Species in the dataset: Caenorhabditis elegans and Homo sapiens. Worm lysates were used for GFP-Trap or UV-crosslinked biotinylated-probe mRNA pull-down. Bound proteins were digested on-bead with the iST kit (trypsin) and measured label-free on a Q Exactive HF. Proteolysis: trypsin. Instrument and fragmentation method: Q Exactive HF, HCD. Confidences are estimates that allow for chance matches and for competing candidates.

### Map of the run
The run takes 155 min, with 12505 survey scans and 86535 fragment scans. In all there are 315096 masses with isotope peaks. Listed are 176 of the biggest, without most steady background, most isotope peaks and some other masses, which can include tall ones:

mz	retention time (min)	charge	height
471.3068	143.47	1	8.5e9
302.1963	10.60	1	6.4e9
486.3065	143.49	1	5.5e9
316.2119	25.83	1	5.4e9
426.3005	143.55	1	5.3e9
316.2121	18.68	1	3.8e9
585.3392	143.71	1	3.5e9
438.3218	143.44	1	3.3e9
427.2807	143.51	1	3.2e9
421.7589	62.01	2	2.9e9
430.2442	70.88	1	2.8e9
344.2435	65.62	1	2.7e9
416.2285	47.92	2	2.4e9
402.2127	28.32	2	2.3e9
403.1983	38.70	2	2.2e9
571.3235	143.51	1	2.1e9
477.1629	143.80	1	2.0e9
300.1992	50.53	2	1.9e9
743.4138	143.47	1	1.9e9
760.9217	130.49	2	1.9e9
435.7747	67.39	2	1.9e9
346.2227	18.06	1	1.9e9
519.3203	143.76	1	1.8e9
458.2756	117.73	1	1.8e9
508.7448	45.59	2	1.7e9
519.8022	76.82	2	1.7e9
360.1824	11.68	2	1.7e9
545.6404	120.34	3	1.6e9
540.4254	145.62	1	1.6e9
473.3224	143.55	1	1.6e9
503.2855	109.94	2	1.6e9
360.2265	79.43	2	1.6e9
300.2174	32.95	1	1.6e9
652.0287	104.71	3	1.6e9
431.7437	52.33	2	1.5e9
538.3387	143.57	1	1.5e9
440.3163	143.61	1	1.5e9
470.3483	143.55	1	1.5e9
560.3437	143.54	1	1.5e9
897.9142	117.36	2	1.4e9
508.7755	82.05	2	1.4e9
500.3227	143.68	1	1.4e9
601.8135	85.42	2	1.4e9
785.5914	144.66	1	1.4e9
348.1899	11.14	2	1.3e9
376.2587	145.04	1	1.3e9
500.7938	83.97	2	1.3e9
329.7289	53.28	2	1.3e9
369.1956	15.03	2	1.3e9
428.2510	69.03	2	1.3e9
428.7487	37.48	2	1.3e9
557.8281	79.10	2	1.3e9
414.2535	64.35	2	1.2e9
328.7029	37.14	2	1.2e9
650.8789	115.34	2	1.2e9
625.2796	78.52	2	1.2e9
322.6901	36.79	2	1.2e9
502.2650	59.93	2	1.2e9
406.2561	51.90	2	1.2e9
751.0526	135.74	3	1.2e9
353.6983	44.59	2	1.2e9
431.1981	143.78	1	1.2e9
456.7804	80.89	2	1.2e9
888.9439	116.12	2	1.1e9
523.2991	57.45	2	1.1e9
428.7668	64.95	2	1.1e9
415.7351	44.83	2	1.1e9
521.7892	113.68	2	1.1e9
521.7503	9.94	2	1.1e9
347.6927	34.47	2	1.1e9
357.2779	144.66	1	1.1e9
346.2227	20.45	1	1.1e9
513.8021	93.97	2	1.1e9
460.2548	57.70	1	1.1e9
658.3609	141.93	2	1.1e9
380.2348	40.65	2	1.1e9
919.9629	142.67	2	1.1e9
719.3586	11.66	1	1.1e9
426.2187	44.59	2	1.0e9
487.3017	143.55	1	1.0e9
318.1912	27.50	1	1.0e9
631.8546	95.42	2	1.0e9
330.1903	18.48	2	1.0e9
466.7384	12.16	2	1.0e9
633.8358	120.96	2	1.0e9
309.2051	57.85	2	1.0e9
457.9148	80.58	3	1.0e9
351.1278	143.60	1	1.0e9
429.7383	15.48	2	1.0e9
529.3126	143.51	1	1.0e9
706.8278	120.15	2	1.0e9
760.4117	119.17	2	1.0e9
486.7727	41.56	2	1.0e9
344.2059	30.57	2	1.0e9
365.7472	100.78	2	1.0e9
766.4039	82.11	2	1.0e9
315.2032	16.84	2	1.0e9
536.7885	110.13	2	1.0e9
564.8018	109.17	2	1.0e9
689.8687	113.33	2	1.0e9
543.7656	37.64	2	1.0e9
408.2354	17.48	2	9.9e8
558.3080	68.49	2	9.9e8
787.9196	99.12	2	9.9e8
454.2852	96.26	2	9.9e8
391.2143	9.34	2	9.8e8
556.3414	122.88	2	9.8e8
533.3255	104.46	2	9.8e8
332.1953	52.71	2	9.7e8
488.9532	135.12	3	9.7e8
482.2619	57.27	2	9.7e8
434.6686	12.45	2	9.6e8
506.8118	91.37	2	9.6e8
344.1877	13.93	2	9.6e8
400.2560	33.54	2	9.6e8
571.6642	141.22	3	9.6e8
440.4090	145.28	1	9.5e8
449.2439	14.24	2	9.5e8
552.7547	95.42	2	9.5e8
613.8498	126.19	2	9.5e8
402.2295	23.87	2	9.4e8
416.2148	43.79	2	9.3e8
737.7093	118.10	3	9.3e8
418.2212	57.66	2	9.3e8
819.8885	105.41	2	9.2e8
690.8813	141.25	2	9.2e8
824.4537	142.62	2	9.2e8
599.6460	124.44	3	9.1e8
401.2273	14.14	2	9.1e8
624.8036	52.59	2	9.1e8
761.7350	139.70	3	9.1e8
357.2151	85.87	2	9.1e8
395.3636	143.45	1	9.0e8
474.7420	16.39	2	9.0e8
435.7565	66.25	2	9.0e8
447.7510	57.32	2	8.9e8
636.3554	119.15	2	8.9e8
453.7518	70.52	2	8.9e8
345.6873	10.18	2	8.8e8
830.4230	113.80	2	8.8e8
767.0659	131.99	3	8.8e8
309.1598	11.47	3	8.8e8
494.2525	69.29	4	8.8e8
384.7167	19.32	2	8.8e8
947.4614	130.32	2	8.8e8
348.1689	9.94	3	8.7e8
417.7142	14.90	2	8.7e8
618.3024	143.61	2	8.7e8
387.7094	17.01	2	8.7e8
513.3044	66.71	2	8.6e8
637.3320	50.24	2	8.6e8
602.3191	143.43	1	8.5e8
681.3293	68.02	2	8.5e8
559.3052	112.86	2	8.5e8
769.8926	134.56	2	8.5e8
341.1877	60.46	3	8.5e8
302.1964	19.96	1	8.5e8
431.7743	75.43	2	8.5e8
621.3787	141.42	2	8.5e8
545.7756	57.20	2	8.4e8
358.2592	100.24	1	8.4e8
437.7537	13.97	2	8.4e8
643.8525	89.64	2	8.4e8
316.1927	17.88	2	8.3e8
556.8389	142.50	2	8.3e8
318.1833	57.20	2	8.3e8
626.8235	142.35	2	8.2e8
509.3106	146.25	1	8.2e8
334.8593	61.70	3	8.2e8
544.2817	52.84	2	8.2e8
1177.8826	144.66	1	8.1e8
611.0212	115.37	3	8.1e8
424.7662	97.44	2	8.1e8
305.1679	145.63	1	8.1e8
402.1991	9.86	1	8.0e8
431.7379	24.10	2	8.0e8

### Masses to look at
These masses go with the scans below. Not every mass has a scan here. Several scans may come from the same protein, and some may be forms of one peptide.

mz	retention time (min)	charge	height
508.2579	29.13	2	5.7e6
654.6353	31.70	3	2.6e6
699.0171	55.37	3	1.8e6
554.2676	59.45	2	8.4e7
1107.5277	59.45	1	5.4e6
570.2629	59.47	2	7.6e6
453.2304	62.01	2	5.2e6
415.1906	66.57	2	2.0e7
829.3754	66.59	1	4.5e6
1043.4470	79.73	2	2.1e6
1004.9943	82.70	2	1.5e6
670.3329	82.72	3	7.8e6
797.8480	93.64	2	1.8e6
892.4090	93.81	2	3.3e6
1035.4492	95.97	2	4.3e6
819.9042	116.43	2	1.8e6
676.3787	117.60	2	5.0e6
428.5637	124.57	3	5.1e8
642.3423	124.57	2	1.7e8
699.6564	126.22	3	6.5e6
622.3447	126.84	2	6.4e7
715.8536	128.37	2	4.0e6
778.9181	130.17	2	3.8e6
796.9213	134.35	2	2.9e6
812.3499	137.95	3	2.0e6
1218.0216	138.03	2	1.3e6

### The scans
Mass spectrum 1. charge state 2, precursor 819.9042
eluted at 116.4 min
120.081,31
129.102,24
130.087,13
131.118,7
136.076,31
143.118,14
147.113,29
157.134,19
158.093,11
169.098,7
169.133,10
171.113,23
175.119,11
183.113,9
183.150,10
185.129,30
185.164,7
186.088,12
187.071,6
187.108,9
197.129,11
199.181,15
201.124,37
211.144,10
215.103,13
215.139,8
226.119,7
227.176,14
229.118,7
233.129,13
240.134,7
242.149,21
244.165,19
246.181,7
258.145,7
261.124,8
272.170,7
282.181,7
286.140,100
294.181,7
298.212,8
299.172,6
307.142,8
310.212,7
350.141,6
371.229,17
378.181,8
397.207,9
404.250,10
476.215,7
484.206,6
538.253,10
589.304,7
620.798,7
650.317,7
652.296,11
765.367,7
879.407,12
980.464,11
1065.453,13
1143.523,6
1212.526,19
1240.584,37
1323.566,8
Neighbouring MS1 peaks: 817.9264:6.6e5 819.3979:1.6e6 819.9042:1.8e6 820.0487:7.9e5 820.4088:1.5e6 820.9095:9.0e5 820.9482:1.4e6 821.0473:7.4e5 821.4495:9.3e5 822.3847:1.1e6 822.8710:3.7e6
Assigned peaks: y1 = 147.11, y2 = 294.18, y4 = 538.25, y5 = 652.30, y6 = 765.37, y7 = 879.41, y8 = 980.46, y9 = 1143.52, y10 = 1240.58, y10^2+ = 620.80, b2 = 171.11, b3 = 286.14, y1-H2O = 129.10, y1-NH3 = 130.09, a2 = 143.12, a3 = 258.15, internal IP-CO = 183.15, internal AD = 187.07, internal DI-CO = 201.12, internal IP = 211.14, internal DI = 229.12, internal PY-CO = 233.13, internal PY = 261.12, internal ADIP = 397.21, internal PYTN = 476.22, immonium F = 120.08, immonium Y = 136.08
Assignment: VADIPYTNINN(deam)EFK (highly likely); alternatively VADIPYTNIN(deam)NEFK (less likely)
Source protein: GST N-terminal domain-containing protein (faxc-1, Q9NA74)

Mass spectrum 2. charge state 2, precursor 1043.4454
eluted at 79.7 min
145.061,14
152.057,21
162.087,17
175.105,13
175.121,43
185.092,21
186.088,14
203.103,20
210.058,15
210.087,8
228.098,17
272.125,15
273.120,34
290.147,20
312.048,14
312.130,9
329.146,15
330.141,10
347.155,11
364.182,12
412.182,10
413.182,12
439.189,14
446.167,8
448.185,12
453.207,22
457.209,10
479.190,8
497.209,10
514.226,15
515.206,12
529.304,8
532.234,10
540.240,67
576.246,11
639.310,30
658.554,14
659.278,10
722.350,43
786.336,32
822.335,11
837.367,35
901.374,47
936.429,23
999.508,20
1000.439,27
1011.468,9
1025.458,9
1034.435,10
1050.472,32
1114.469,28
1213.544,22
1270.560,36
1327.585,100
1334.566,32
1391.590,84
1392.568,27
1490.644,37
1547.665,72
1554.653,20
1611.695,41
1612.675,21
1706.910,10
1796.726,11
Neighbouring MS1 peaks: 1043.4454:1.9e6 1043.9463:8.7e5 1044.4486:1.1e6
Assigned peaks: y1 = 175.12, y2 = 290.15, y3 = 453.21, y4 = 540.24, y5 = 639.31, y6 = 786.34, y7 = 901.37, y8 = 1000.44, y9 = 1114.47, y11 = 1334.57, y12 = 1391.59, y13 = 1554.65, y14 = 1611.70, b2 = 203.10, b4 = 347.16, b6 = 532.23, b17 = 1796.73, y2-NH3 = 273.12, y6-CH4SO = 722.35, y7-CH4SO = 837.37, y10-CH4SO = 1213.54, y11-CH4SO = 1270.56, y11-NH3^2+ = 659.28, y12-CH4SO = 1327.59, y13-CH4SO = 1490.64, y14-CH4SO = 1547.67, b2-H2O = 185.09, b3-H2O = 272.13, b4-H2O = 329.15, b5-H2O = 457.21, b6-H2O = 514.23, b6-NH3 = 515.21, a2 = 175.11, precursor-H2O^2+ = 1034.44, internal SG = 145.06, internal GQ = 186.09, internal SGQG = 330.14, internal M(ox)VSY = 497.21
Assignment: TTSGQGYGGYNVDM(ox)VSYDR (almost certain)
Source protein: Fibrinogen C-terminal domain-containing protein (CELE_Y43C5A.2, Q9XXE9)

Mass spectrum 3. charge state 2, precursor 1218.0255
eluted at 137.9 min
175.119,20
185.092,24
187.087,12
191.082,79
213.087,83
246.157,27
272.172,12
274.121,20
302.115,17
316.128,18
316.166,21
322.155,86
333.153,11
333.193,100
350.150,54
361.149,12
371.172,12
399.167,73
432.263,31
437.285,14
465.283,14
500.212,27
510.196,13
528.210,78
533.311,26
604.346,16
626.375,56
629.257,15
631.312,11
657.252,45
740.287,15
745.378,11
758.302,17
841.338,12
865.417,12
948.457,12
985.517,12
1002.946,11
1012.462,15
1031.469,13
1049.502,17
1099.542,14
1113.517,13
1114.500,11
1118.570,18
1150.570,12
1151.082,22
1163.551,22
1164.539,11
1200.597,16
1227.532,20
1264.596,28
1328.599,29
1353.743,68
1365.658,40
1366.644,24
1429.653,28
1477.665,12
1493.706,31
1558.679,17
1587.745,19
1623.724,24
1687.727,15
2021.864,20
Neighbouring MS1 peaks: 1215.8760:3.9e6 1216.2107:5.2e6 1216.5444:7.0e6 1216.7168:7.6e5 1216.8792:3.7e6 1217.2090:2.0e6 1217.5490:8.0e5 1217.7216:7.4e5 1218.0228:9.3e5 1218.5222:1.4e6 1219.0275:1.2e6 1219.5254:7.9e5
Assigned peaks: y2 = 333.19, y3 = 432.26, y4 = 533.31, y5 = 604.35, y7 = 865.42, y8 = 1012.46, y9 = 1113.52, y10 = 1227.53, y11 = 1328.60, y12 = 1429.65, y13 = 1558.68, y14 = 1687.73, b2 = 350.15, y2-NH3 = 316.17, y8-CH4SO = 948.46, y10-CH4SO = 1163.55, y11-CH4SO = 1264.60, y14-CH4SO = 1623.72, a2 = 322.16, internal WPD = 399.17, internal PDWE = 528.21, internal PDWEE = 657.25, internal PDWEET = 758.30
Assignment: YWPDWEETTNTM(ox)NM(ox)ATVWK (almost certain)
Source protein: GST N-terminal domain-containing protein (faxc-1, Q9NA74)

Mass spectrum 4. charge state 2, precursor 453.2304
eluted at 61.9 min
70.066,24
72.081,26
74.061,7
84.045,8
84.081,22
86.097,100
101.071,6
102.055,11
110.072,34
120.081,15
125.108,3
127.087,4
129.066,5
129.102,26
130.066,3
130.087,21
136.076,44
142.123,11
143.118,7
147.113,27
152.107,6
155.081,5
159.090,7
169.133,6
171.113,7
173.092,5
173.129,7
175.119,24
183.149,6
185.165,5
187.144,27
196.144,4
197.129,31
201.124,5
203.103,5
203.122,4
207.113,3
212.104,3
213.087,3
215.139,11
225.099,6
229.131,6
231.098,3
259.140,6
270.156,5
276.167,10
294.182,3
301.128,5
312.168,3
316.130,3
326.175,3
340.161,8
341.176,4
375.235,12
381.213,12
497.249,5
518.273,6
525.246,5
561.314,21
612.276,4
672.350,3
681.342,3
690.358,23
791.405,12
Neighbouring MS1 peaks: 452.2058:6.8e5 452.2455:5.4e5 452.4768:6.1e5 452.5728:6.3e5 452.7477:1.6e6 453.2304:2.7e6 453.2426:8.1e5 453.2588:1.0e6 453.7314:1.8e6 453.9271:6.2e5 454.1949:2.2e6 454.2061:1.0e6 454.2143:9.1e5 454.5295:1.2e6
Assigned peaks: y1 = 147.11, y2 = 294.18, y3 = 381.21, y4 = 518.27, y5 = 681.34, y5^2+ = 341.18, b4 = 525.25, b5 = 612.28, y1-H2O = 129.10, y1-NH3 = 130.09, b2-H2O = 207.11, a1 = 84.05, a2 = 197.13, a4 = 497.25, internal HS = 225.10, internal YH = 301.13, immonium K-NH3 = 84.08, immonium L/I = 86.10, immonium Q = 101.07, immonium H = 110.07, immonium F = 120.08, immonium Y = 136.08
Assignment: (pyro)-QIYHSFK (almost certain)
Source protein: Fibrinogen C-terminal domain-containing protein (CELE_Y43C5A.2, Q9XXE9)

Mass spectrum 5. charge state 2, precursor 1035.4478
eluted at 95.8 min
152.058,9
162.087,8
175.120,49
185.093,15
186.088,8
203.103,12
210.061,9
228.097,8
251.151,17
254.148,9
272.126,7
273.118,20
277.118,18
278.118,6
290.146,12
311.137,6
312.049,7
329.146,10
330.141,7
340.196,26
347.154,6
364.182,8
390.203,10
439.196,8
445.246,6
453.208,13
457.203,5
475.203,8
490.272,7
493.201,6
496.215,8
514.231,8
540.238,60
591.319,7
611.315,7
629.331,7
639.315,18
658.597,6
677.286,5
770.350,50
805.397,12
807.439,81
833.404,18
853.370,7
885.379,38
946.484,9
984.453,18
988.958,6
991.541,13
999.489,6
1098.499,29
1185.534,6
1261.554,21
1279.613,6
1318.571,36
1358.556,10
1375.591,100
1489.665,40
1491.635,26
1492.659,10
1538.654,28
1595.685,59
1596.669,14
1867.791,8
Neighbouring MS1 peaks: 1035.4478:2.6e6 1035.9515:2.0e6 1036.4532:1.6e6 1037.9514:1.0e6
Compared with scan 2, this peptide measures about 16.00 Da lighter. Recurring here: that scan's b2, b4, y1, y2, y3, y4 and y5. Shifted by that mass: that scan's y6 to 770.35, y7 to 885.38, y8 to 984.45, y11 to 1318.57, y12 to 1375.59.
Assigned peaks: y1 = 175.12, y2 = 290.15, y3 = 453.21, y4 = 540.24, y5 = 639.32, y6 = 770.35, y7 = 885.38, y8 = 984.45, y9 = 1098.50, y10 = 1261.55, y11 = 1318.57, y12 = 1375.59, y13 = 1538.65, y14 = 1595.69, y17 = 1867.79, b2 = 203.10, b4 = 347.15, b12 = 1185.53, y2-NH3 = 273.12, y12-NH3 = 1358.56, y15-H2O^2+ = 853.37, b2-H2O = 185.09, b3-H2O = 272.13, b4-H2O = 329.15, b5-H2O = 457.20, b6-H2O = 514.23, b7-H2O = 677.29, internal GQ = 186.09, internal SGQG = 330.14
Assignment: TTSGQGYGGYNVDMVSYDR (almost certain)
Source protein: Fibrinogen C-terminal domain-containing protein (CELE_Y43C5A.2, Q9XXE9)

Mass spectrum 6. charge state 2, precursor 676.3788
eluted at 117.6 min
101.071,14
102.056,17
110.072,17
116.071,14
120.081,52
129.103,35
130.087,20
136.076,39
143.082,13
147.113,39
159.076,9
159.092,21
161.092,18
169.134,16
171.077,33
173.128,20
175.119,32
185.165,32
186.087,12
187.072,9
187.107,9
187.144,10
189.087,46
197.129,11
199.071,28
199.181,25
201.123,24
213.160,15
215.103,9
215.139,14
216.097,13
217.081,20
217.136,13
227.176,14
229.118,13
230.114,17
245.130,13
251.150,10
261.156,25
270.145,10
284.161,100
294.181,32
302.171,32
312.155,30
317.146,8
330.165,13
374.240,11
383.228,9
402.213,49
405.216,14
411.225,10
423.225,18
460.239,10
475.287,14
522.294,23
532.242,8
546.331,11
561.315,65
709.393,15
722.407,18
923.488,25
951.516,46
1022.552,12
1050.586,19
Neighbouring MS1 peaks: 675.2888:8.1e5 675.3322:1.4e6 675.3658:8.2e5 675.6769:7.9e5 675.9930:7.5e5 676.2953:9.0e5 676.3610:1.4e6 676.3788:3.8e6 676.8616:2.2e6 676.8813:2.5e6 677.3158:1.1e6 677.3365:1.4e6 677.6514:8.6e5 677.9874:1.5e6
Assigned peaks: y1 = 147.11, y2 = 294.18, y3 = 423.23, y4 = 522.29, y6 = 722.41, y8 = 951.52, y9 = 1050.59, b2 = 189.09, b3 = 302.17, y1-H2O = 129.10, y1-NH3 = 130.09, y3-H2O = 405.22, b2-H2O = 171.08, b3-H2O = 284.16, b4-H2O = 383.23, a2 = 161.09, internal TQS = 317.15, immonium Q = 101.07, immonium E = 102.06, immonium F = 120.08
Assignment: STLVTQSIVEFK (almost certain)
Source protein: Tropomodulin (unc-94, O01479)
Apparently also in the isolation window: ESIVDVYATINK [z=2] - b2 = 217.08, y2 = 261.16, b3 = 330.17, y3 = 374.24, y4 = 475.29, y6 = 709.39, y8 = 923.49, y9 = 1022.55

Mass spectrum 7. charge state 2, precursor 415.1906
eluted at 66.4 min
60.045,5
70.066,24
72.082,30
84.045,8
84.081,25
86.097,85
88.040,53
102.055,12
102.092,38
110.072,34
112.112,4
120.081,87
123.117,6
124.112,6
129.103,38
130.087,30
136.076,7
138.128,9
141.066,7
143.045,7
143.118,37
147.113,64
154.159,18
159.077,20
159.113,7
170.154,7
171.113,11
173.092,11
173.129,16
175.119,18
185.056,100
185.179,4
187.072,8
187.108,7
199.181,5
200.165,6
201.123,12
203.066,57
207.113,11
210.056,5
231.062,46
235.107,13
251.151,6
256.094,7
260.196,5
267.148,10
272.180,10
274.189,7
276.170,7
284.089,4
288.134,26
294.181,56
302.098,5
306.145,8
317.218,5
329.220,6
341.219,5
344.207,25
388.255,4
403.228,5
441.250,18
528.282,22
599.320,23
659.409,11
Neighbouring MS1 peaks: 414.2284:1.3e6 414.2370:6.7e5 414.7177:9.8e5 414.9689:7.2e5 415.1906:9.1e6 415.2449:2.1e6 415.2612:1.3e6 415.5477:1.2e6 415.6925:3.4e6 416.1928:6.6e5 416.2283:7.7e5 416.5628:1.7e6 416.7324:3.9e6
Assigned peaks: y1 = 147.11, y2 = 294.18, y3 = 441.25, y4 = 528.28, y5 = 599.32, b2 = 231.06, b3 = 302.10, y1-H2O = 129.10, y1-NH3 = 130.09, y2-H2O = 276.17, b3-H2O = 284.09, a1 = 88.04, a2 = 203.07, internal ASF-H2O = 288.13, internal ASF = 306.15, immonium S = 60.05, immonium K-NH3 = 84.08, immonium F = 120.08
Assignment: DDASFFK (almost certain)
Source protein: Fibrinogen C-terminal domain-containing protein (CELE_Y43C5A.2, Q9XXE9)

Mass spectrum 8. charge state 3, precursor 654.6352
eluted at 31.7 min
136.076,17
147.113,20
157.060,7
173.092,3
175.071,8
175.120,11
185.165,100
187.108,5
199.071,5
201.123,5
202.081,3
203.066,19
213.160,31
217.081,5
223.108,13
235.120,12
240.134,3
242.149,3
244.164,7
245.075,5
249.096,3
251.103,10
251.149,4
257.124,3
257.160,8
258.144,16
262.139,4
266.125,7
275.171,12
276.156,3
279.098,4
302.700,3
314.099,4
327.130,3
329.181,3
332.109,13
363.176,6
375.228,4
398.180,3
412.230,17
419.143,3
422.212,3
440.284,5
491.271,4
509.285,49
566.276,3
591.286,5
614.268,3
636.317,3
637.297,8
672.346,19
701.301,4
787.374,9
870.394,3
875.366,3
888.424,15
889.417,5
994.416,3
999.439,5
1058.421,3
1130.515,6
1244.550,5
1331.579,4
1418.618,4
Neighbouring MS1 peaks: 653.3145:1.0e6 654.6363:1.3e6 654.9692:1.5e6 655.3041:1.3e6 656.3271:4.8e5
Assigned peaks: y1 = 147.11, y2 = 275.17, y3 = 412.23, y4 = 509.29, y5 = 672.35, y6 = 787.37, y7 = 888.42, y9 = 1130.52, y10 = 1244.55, y11 = 1331.58, y12 = 1418.62, y15^2+ = 875.37, b2 = 213.16, y2-H2O = 257.16, y2-NH3 = 258.14, y4-H2O = 491.27, y7-H2O = 870.39, y8-NH3 = 999.44, y10-NH3^2+ = 614.27, y12-NH3^2+ = 701.30, a2 = 185.17, internal SS-H2O = 157.06, internal SS = 175.07, internal VS = 187.11, internal ES-H2O = 199.07, internal SN = 202.08, internal SD = 203.07, internal ES = 217.08, internal PH = 235.12, internal DE = 245.08, internal DY-CO = 251.10, internal HQ = 266.13, internal DY = 279.10, internal SDE-H2O = 314.10, internal SDE = 332.11, internal PHQ = 363.18, internal YPH = 398.18, internal SDES = 419.14, immonium Y = 136.08
Assignment: LVSDESSNNQTDYPHQK (almost certain)
Source protein: GOST seven transmembrane domain-containing protein (C15H9.5, Q18024)

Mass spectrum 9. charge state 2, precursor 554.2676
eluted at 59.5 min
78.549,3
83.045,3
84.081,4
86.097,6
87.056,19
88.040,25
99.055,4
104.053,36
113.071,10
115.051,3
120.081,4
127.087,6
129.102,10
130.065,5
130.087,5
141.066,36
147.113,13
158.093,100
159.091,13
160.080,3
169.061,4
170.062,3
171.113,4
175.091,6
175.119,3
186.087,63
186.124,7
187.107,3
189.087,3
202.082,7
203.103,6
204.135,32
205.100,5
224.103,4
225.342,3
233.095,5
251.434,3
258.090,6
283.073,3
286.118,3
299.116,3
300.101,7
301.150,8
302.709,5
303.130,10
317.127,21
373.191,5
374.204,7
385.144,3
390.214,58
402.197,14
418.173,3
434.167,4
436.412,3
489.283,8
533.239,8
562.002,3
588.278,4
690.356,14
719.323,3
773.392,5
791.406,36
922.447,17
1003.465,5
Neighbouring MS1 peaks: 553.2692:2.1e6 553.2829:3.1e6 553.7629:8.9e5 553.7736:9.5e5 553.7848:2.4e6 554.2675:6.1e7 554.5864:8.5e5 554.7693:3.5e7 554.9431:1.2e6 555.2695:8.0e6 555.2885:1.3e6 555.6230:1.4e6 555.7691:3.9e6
Assigned peaks: y1 = 147.11, y2 = 204.14, y3 = 390.21, y4 = 489.28, y6 = 690.36, y7 = 791.41, y8 = 922.45, b2 = 186.09, b3 = 317.13, b4 = 418.17, y1-H2O = 129.10, y1-NH3 = 130.09, y2-H2O = 186.12, y2-NH3 = 187.11, y3-NH3 = 373.19, y7-H2O = 773.39, b2-NH3 = 169.06, b3-H2O = 299.12, b3-NH3 = 300.10, a1 = 87.06, a2 = 158.09, internal TS = 189.09, internal SN = 202.08, internal MT-CO = 205.10, internal MT = 233.10, internal SNV = 301.15, internal TSN = 303.13, internal TSNV = 402.20, internal MTSN = 434.17, immonium K-NH3 = 84.08, immonium M = 104.05, immonium W = 159.09
Assignment: NAMTSNVWGK (almost certain)
Source protein: Galectin (lec-5, G5EFI4)

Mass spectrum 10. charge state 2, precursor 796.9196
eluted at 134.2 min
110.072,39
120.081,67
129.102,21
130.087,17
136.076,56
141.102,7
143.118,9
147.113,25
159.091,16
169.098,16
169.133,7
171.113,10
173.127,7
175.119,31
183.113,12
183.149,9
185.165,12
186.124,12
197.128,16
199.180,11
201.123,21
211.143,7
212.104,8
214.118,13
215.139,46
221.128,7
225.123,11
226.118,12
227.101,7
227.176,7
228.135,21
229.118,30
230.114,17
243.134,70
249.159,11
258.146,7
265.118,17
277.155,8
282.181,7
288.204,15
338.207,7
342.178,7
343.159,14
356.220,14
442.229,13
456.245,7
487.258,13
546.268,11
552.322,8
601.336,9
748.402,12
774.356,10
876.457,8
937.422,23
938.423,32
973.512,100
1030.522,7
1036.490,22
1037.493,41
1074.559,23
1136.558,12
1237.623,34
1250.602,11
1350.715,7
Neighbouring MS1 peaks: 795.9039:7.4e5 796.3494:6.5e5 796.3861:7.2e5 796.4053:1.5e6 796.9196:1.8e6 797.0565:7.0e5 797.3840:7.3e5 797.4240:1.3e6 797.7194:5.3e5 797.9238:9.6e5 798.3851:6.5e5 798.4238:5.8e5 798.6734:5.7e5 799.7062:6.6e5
Assigned peaks: y1 = 175.12, y2 = 288.20, y5 = 601.34, y6 = 748.40, y7 = 876.46, y8 = 973.51, y8^2+ = 487.26, y9 = 1074.56, y10 = 1237.62, y11 = 1350.72, b2 = 243.13, b3 = 356.22, b2-H2O = 225.12, b3-H2O = 338.21, a2 = 215.14, internal LI-CO = 199.18, internal PQ = 226.12, internal PE = 227.10, internal LI = 227.18, internal IY-CO = 249.16, internal YT = 265.12, internal IY = 277.16, immonium F = 120.08, immonium Y = 136.08
Assignment: ELIYTPQFSPEIR (almost certain)
Source protein: GST N-terminal domain-containing protein (faxc-1, Q9NA74)

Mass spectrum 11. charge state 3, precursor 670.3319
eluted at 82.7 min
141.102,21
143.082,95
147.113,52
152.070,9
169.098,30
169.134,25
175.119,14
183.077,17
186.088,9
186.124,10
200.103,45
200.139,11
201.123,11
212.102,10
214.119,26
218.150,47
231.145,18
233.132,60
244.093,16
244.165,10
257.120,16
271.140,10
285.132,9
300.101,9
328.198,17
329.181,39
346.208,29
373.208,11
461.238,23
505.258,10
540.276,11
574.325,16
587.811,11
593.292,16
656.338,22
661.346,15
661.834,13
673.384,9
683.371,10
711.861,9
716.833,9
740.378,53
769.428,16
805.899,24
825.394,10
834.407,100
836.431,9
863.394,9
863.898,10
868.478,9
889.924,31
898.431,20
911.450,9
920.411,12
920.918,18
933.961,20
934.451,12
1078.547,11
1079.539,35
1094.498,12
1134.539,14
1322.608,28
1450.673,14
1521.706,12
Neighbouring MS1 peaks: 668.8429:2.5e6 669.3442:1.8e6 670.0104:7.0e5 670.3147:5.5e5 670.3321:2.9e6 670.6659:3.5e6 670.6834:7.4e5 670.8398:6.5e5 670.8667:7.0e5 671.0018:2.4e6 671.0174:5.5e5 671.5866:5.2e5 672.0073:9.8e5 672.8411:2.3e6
Assigned peaks: y1 = 147.11, y2 = 218.15, y3 = 346.21, y4 = 461.24, y5 = 574.33, y6 = 673.38, y10^2+ = 587.81, y11^2+ = 661.35, y12^2+ = 711.86, y13^2+ = 740.38, y14^2+ = 805.90, y15^2+ = 834.41, y16^2+ = 898.43, y17^2+ = 933.96, b2 = 143.08, b3 = 214.12, y2-H2O = 200.14, y2-NH3 = 201.12, y3-NH3 = 329.18, y6-H2O^2+ = 328.20, y15-H2O^2+ = 825.39, y16-NH3^2+ = 889.92, a3 = 186.12, internal QG = 186.09, internal AQ = 200.10, internal DQ = 244.09, internal AAQ = 271.14
Assignment: AAAQGMGTFSREEVLDQAK (almost certain)
Source protein: GST N-terminal domain-containing protein (faxc-1, Q9NA74)

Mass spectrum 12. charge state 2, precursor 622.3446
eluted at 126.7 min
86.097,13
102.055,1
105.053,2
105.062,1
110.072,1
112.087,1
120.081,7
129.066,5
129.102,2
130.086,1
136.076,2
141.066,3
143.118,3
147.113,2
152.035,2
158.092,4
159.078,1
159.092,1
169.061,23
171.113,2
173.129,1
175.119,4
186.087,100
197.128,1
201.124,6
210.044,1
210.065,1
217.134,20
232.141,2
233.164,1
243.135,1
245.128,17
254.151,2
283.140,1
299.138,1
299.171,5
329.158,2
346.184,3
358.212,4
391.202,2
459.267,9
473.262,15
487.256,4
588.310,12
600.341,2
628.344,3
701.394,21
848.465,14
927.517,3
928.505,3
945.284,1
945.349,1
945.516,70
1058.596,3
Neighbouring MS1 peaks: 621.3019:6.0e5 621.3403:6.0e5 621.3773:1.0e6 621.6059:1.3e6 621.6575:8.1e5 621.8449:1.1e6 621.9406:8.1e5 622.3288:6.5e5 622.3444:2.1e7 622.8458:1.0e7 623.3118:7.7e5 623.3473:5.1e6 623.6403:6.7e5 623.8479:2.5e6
Assigned peaks: y1 = 175.12, y2 = 232.14, y3 = 346.18, y4 = 459.27, y5 = 588.31, y6 = 701.39, y7 = 848.47, y8 = 945.52, y8^2+ = 473.26, y9 = 1058.60, b2 = 186.09, b3 = 299.17, y3-NH3 = 329.16, b2-NH3 = 169.06, a2 = 158.09, internal PF-CO = 217.13, internal IE = 243.14, internal PF = 245.13, internal IPF = 358.21, internal PFIE = 487.26, internal PFIEL = 600.34, immonium L/I = 86.10, immonium E = 102.06, immonium R-NH3 = 112.09, immonium F = 120.08
Assignment: GQIPFIELNGR (almost certain)
Source protein: GST N-terminal domain-containing protein (faxc-1, Q9NA74)

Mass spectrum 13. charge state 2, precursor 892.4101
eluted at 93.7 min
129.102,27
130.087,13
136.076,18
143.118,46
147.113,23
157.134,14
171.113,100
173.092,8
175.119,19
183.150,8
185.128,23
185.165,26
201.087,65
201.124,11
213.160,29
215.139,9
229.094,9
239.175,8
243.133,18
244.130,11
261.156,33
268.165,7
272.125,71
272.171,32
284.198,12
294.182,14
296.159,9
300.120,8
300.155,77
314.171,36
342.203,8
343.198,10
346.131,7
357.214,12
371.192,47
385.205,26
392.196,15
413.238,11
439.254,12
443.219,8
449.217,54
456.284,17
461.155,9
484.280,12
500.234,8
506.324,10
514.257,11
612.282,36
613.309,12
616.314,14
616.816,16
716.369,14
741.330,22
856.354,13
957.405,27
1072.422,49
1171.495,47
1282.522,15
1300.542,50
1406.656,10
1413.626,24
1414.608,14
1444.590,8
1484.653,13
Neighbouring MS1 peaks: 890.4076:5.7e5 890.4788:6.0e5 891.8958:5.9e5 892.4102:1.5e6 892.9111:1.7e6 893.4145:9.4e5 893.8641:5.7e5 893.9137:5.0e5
Assigned peaks: y1 = 147.11, y2 = 261.16, y3 = 392.20, y4 = 449.22, y5 = 612.28, y6 = 741.33, y7 = 856.35, y8 = 957.41, y9 = 1072.42, y10 = 1171.50, y11 = 1300.54, y12 = 1413.63, y13 = 1484.65, b2 = 171.11, b3 = 300.16, b4 = 371.19, b5 = 484.28, b6 = 613.31, y1-H2O = 129.10, y1-NH3 = 130.09, y2-NH3 = 244.13, y11-H2O = 1282.52, a2 = 143.12, a4 = 343.20, a5 = 456.28, internal AL-CO = 157.13, internal AE-CO = 173.09, internal AL = 185.13, internal AE = 201.09, internal LE-CO = 215.14, internal LE = 243.13, internal AEA = 272.13, internal EAL-H2O = 296.16, internal EAL = 314.17, internal LEV = 342.20, internal AEAL = 385.21, internal ALEV = 413.24, internal DTDE = 461.16, immonium Y = 136.08
Assignment: VAEALEVDTDEYGMNK (almost certain)
Source protein: Transcriptional repressor NF-X1 homolog (nfx-1, Q18034)

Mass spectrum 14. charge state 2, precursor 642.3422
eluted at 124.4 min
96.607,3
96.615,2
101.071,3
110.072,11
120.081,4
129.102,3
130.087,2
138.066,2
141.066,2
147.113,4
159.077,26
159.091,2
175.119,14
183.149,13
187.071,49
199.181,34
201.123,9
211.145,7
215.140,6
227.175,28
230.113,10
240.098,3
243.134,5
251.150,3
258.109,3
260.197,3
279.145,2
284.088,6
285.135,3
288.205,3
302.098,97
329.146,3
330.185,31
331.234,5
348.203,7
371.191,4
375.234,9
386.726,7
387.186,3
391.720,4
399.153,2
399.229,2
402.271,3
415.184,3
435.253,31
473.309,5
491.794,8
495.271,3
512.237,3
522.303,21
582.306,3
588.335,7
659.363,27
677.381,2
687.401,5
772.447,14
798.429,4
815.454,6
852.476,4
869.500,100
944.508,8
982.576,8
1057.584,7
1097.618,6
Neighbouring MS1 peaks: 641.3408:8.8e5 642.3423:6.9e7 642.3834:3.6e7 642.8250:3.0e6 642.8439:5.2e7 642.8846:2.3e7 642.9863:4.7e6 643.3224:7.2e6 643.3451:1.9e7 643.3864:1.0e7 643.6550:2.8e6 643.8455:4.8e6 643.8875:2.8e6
Assigned peaks: y1 = 175.12, y2 = 288.21, y3 = 375.23, y4 = 522.30, y5 = 659.36, y5^2+ = 330.19, y6 = 772.45, y6^2+ = 386.73, y7 = 869.50, y7^2+ = 435.25, y8 = 982.58, y8^2+ = 491.79, y9 = 1097.62, b2 = 187.07, b3 = 302.10, b4 = 415.18, b5 = 512.24, y7-NH3 = 852.48, b3-H2O = 284.09, a2 = 159.08, a4 = 387.19, internal LP-CO = 183.15, internal SI = 201.12, internal LP = 211.15, internal LH = 251.15, internal HF = 285.14, internal PLH = 348.20, internal PLHF = 495.27, internal PLHFS = 582.31, immonium H = 110.07, immonium F = 120.08
Assignment: DADLPLHFSIR (almost certain)
Source protein: Galectin (lec-5, G5EFI4)
Apparently also in the isolation window: LLLEQVDAAALK [z=2] - y1 = 147.11, b2 = 227.18, y2 = 260.20, y3 = 331.23, y4 = 402.27, y5 = 473.31, y6 = 588.34, y7 = 687.40, y9 = 944.51, y10 = 1057.58

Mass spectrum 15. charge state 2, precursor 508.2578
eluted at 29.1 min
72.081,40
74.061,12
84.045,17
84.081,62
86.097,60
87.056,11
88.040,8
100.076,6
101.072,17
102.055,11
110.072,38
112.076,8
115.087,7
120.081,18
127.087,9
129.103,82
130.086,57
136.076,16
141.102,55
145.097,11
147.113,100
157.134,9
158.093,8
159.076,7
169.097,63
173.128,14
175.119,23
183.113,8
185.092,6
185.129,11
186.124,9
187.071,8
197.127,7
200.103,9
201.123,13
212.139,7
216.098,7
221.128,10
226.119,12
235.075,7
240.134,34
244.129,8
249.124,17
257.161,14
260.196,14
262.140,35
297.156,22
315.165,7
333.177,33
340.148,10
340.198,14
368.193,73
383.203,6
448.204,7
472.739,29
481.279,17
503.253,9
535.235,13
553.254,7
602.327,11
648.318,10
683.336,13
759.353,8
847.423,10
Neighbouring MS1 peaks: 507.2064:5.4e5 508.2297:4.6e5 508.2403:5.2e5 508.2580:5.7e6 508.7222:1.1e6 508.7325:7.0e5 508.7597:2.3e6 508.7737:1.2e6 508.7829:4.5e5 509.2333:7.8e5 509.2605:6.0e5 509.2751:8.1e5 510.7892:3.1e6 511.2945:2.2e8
Assigned peaks: y1 = 147.11, y3 = 333.18, y4 = 448.20, y5 = 535.24, y6 = 648.32, b2 = 240.13, b3 = 368.19, b4 = 481.28, b6 = 683.34, y1-H2O = 129.10, y1-NH3 = 130.09, y3-H2O = 315.17, y7-NH3 = 759.35, a1 = 84.05, a2 = 212.14, a3 = 340.20, immonium K-NH3 = 84.08, immonium L/I = 86.10, immonium D = 88.04, immonium Q = 101.07, immonium E = 102.06
Assignment: (pyro)-QKQLSDGEK (almost certain)
Source protein: Neuronal acetylcholine receptor subunit beta-3 (CHRNB3, Q05901, Homo sapiens)

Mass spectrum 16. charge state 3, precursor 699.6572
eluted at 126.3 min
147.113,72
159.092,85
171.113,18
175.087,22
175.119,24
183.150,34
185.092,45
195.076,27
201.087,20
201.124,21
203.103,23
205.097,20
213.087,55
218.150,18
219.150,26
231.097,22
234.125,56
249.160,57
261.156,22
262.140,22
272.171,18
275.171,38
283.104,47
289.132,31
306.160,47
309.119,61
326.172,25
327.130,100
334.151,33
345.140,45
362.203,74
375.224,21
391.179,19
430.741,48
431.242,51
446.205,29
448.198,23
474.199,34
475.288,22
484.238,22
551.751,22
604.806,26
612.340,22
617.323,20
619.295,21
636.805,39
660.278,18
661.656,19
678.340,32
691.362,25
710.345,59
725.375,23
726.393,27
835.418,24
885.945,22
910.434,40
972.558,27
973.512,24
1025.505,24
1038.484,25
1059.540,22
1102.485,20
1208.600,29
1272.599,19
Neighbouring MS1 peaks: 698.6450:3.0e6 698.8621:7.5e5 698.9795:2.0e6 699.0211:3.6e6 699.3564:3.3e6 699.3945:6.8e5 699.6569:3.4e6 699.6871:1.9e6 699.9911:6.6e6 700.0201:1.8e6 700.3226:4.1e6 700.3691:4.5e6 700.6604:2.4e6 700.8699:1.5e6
Assigned peaks: y1 = 147.11, y2 = 218.15, y3 = 275.17, y4 = 362.20, y5 = 475.29, y6 = 612.34, y7 = 726.39, y10 = 1102.49, y10^2+ = 551.75, y12 = 1272.60, y12^2+ = 636.81, y13^2+ = 710.35, b2 = 231.10, b3 = 345.14, y2-NH3 = 201.12, y12-CH4SO = 1208.60, y12-CH4SO^2+ = 604.81, y13-CH4SO^2+ = 678.34, b2-H2O = 213.09, b3-H2O = 327.13, b4-H2O = 474.20, b5-H2O = 660.28, a2 = 203.10, internal WFG = 391.18, internal NFW = 448.20, immonium W = 159.09
Assignment: ETNFWFGLDNM(ox)NHLSGAK (almost certain)
Source protein: Fibrinogen C-terminal domain-containing protein (CELE_Y43C5A.2, Q9XXE9)

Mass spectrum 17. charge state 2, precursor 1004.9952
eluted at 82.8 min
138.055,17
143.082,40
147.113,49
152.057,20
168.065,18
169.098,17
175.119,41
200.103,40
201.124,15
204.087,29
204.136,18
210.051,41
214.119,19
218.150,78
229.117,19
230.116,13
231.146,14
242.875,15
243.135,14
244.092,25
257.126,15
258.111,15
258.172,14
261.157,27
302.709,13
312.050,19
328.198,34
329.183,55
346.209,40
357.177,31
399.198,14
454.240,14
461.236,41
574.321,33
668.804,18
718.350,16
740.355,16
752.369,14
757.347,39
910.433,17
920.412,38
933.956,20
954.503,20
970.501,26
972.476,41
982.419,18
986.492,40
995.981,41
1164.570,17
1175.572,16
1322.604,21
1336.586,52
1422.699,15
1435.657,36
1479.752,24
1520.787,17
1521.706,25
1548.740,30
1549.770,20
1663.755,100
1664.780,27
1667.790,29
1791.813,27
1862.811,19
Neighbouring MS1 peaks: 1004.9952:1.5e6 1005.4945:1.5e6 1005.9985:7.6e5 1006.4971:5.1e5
The same neutral mass as scan 11, at another charge and at about the same time. Shared peaks include that scan's b2, b3, y1, y2, y3, y4, y5 and y17^2+.
Assigned peaks: y1 = 147.11, y2 = 218.15, y3 = 346.21, y4 = 461.24, y5 = 574.32, y12 = 1422.70, y13 = 1479.75, y15 = 1667.79, y17^2+ = 933.96, b2 = 143.08, b3 = 214.12, b5 = 399.20, b13 = 1336.59, b13^2+ = 668.80, b14 = 1435.66, b15 = 1548.74, b16 = 1663.76, b17 = 1791.81, y2-NH3 = 201.12, y3-H2O = 328.20, y3-NH3 = 329.18, precursor-H2O^2+ = 995.98, internal AQ = 200.10, internal EV = 229.12, internal DQ = 244.09, internal AQG = 257.13, internal LDQ = 357.18
Assignment: AAAQGMGTFSREEVLDQAK (almost certain)
Source protein: GST N-terminal domain-containing protein (faxc-1, Q9NA74)

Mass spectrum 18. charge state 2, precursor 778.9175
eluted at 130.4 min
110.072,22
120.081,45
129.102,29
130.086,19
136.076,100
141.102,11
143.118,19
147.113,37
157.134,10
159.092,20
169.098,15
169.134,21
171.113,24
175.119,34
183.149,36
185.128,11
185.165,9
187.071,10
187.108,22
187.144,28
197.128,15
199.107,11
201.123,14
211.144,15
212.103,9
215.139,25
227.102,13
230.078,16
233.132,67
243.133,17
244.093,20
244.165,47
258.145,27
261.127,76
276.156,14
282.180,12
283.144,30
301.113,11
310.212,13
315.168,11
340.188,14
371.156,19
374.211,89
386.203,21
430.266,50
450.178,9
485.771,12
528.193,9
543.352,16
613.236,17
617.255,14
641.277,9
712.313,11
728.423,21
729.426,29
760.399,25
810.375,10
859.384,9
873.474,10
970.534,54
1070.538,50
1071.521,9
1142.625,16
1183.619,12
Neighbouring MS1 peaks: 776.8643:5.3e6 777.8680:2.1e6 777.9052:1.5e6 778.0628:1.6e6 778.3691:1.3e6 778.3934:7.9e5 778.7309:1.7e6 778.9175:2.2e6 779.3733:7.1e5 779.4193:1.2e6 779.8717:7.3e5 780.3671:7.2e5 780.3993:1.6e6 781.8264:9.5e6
Assigned peaks: y1 = 147.11, y4 = 430.27, y5 = 543.35, y10 = 1070.54, y11 = 1183.62, b2 = 261.13, b3 = 374.21, y1-H2O = 129.10, y1-NH3 = 130.09, b2-CH4SO = 197.13, b3-CH4SO = 310.21, a2 = 233.13, internal LPE = 340.19, internal PEDAD = 528.19, internal PEDADL = 641.28
Assignment: M(ox)ILLPEDADLPSVK (almost certain)
Source protein: Heat shock protein Hsp-16.41 (hsp-16.41, P06581)

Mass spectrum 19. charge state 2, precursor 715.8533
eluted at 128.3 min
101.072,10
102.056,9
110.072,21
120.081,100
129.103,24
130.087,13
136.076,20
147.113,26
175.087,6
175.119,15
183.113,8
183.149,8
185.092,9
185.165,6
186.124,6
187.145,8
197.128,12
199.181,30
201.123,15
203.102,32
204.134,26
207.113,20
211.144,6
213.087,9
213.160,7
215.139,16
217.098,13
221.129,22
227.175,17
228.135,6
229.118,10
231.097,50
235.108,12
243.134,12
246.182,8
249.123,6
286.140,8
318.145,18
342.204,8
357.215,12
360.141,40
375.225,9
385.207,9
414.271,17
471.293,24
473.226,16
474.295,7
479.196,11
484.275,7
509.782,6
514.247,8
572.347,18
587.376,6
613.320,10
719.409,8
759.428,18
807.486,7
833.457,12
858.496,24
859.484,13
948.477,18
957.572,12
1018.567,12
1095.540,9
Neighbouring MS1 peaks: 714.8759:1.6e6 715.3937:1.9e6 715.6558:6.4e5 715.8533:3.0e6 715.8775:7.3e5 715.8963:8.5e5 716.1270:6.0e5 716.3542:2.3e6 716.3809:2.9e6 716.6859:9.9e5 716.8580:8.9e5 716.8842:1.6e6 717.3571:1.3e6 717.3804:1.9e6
Assigned peaks: y1 = 147.11, y2 = 204.13, y4 = 414.27, y5 = 471.29, y7 = 719.41, y8 = 833.46, y9 = 948.48, y10 = 1095.54, b2 = 235.11, y1-H2O = 129.10, y1-NH3 = 130.09, y2-H2O = 186.12, b2-H2O = 217.10, b3-H2O = 318.15, a2 = 207.11, immonium F = 120.08
Assignment: FSTFDNFTGPLGK (almost certain)
Source protein: Fibrinogen C-terminal domain-containing protein (CELE_Y43C5A.2, Q9XXE9)
Apparently also in the isolation window: TEELVVGDIVEVK [z=2] - b2 = 231.10, y2 = 246.18, b3 = 360.14, y3 = 375.23, b4 = 473.23, y4 = 474.30, y5 = 587.38, y7 = 759.43, y8 = 858.50

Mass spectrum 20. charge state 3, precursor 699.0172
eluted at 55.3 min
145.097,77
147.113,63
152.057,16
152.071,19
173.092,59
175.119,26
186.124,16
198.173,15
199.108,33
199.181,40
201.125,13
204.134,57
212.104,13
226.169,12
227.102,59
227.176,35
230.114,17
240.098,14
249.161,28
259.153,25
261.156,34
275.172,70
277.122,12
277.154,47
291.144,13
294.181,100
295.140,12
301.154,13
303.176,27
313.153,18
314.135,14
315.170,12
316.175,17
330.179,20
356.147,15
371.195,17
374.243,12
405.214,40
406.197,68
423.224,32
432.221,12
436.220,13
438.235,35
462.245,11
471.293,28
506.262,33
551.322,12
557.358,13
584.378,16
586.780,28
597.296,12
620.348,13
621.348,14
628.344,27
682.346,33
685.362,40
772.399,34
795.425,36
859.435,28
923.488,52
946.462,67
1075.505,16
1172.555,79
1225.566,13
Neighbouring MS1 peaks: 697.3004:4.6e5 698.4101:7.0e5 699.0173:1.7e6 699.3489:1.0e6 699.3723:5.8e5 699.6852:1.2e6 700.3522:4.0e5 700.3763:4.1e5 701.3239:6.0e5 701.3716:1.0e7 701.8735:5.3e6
Assigned peaks: y1 = 175.12, y2 = 303.18, y3 = 432.22, y5 = 628.34, y6 = 685.36, y7 = 772.40, y8 = 859.44, y9 = 946.46, y10 = 1075.51, y11 = 1172.56, y11^2+ = 586.78, b2 = 199.11, b5^2+ = 277.15, b6 = 682.35, b7 = 795.43, b8 = 923.49, b8^2+ = 462.25, internal PES = 314.14, internal PEE = 356.15, internal ELQ = 371.20
Assignment: TPKPEELQPESSSGPVEQR (almost certain)
Source protein: GOST seven transmembrane domain-containing protein (C15H9.5, Q18024)

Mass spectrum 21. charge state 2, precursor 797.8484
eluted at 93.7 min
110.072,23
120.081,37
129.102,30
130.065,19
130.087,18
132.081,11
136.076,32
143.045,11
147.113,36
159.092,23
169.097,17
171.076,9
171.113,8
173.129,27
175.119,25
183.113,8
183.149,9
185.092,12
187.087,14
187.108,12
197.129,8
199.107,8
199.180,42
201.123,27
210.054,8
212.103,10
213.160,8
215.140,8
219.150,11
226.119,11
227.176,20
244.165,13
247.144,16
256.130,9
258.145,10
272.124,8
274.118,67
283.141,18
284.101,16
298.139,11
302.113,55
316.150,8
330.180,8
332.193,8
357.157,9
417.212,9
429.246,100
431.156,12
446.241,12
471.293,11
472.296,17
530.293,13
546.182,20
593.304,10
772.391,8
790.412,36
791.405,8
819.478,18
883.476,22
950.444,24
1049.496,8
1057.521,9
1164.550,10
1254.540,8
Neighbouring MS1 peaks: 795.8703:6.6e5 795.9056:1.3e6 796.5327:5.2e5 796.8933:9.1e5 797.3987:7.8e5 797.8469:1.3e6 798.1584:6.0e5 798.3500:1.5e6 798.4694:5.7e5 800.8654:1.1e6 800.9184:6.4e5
Assigned peaks: y1 = 147.11, y3 = 332.19, y4 = 429.25, y5 = 530.29, y7 = 790.41, y8 = 950.44, b2 = 302.11, b3 = 431.16, b4 = 546.18, y1-H2O = 129.10, y1-NH3 = 130.09, y2-NH3 = 258.15, y7-H2O = 772.39, b2-H2O = 284.10, a2 = 274.12, internal TP-CO = 171.11, internal TP = 199.11, internal TPG = 256.13, internal PGQ = 283.14, internal VC(cam)P = 357.16, immonium Y = 136.08, immonium W = 159.09
Assignment: DWEDVC(cam)PYTPGQK (almost certain)
Source protein: Tropomodulin (unc-94, O01479)

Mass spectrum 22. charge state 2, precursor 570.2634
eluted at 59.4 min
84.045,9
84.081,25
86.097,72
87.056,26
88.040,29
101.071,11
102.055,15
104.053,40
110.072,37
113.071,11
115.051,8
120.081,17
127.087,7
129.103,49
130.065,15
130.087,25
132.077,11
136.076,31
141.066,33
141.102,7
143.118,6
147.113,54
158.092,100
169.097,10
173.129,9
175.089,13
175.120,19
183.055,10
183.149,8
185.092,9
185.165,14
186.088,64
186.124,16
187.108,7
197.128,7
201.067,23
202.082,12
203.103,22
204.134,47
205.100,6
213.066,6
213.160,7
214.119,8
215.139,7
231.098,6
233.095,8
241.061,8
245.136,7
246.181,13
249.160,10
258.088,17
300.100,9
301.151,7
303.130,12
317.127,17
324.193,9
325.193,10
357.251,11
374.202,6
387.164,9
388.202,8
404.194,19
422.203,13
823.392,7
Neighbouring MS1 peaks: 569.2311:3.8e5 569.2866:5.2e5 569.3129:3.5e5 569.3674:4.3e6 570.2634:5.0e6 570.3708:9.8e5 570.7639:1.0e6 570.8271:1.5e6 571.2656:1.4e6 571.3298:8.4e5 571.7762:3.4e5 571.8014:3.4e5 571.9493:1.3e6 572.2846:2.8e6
Against scan 9, this peptide measures about 31.99 Da heavier. Shared peaks include that scan's b2, b3, y1 and y2. Moved by the same mass: that scan's y3 to 422.20, y7 to 823.39.
Assigned peaks: y1 = 147.11, y2 = 204.13, y3 = 422.20, y7 = 823.39, b2 = 186.09, b3 = 317.13, y1-H2O = 129.10, y1-NH3 = 130.09, y2-H2O = 186.12, y2-NH3 = 187.11, y3-H2O = 404.19, b3-NH3 = 300.10, a1 = 87.06, a2 = 158.09, internal SNV = 301.15, internal TSN = 303.13, immonium K-NH3 = 84.08, immonium M = 104.05
Assignment: NAMTSNVW(diox)GK (highly likely)
Source protein: Galectin (lec-5, G5EFI4)

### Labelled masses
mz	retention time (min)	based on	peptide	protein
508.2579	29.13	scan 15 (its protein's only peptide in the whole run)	(pyro)-QKQLSDGEK	CHRNB3 (rests on one peptide)
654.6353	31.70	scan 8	LVSDESSNNQTDYPHQK	C15H9.5
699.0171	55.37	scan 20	TPKPEELQPESSSGPVEQR	C15H9.5
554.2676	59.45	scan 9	NAMTSNVWGK	lec-5
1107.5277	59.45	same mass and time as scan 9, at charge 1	NAMTSNVWGK	lec-5
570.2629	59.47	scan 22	NAMTSNVW(diox)GK	lec-5
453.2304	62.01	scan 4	(pyro)-QIYHSFK	Fibrinogen C-terminal domain-containing protein (Q9XXE9)
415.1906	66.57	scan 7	DDASFFK	Fibrinogen C-terminal domain-containing protein (Q9XXE9)
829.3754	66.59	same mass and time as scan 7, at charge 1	DDASFFK	Fibrinogen C-terminal domain-containing protein (Q9XXE9)
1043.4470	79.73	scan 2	TTSGQGYGGYNVDM(ox)VSYDR	Fibrinogen C-terminal domain-containing protein (Q9XXE9)
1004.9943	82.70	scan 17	AAAQGMGTFSREEVLDQAK	faxc-1
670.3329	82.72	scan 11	AAAQGMGTFSREEVLDQAK	faxc-1
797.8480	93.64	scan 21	DWEDVC(cam)PYTPGQK	unc-94
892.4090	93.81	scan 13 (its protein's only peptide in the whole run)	VAEALEVDTDEYGMNK	nfx-1 (rests on one peptide)
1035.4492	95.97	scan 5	TTSGQGYGGYNVDMVSYDR	Fibrinogen C-terminal domain-containing protein (Q9XXE9)
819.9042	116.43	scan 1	VADIPYTNINN(deam)EFK (site uncertain)	faxc-1
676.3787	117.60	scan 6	STLVTQSIVEFK	unc-94
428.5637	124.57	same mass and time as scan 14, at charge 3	DADLPLHFSIR	lec-5
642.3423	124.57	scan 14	DADLPLHFSIR	lec-5
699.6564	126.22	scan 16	ETNFWFGLDNM(ox)NHLSGAK	Fibrinogen C-terminal domain-containing protein (Q9XXE9)
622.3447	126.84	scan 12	GQIPFIELNGR	faxc-1
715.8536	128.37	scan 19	FSTFDNFTGPLGK	Fibrinogen C-terminal domain-containing protein (Q9XXE9)
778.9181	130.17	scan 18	M(ox)ILLPEDADLPSVK	hsp-16.41
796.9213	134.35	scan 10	ELIYTPQFSPEIR	faxc-1
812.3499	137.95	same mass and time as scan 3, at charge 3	YWPDWEETTNTM(ox)NM(ox)ATVWK	faxc-1
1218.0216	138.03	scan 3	YWPDWEETTNTM(ox)NM(ox)ATVWK	faxc-1

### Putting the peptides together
- Scans 1, 3, 10, 11, 12 and 17: 5 peptides of GST N-terminal domain-containing protein (faxc-1, Q9NA74). These scans cover residues 43-56, 62-72, 164-182, 216-228 and 249-267 of its 269 residues.
- Scans 2, 4, 5, 7, 16 and 19: 5 peptides of Fibrinogen C-terminal domain-containing protein (CELE_Y43C5A.2, Q9XXE9). These scans cover residues 18-24, 263-280, 298-304, 338-350 and 412-430 of its 452 residues.
- Scans 6 and 21: 2 peptides of Tropomodulin (unc-94, O01479). These scans cover residues 107-119 and 316-327 of its 392 residues.
- Scans 8 and 20: 2 peptides of GOST seven transmembrane domain-containing protein (C15H9.5, Q18024). These scans cover residues 146-164 and 550-566 of its 581 residues.
- Scans 9, 14 and 22: 2 peptides of Galectin (lec-5, G5EFI4). These scans cover residues 80-90 and 236-245 of its 314 residues.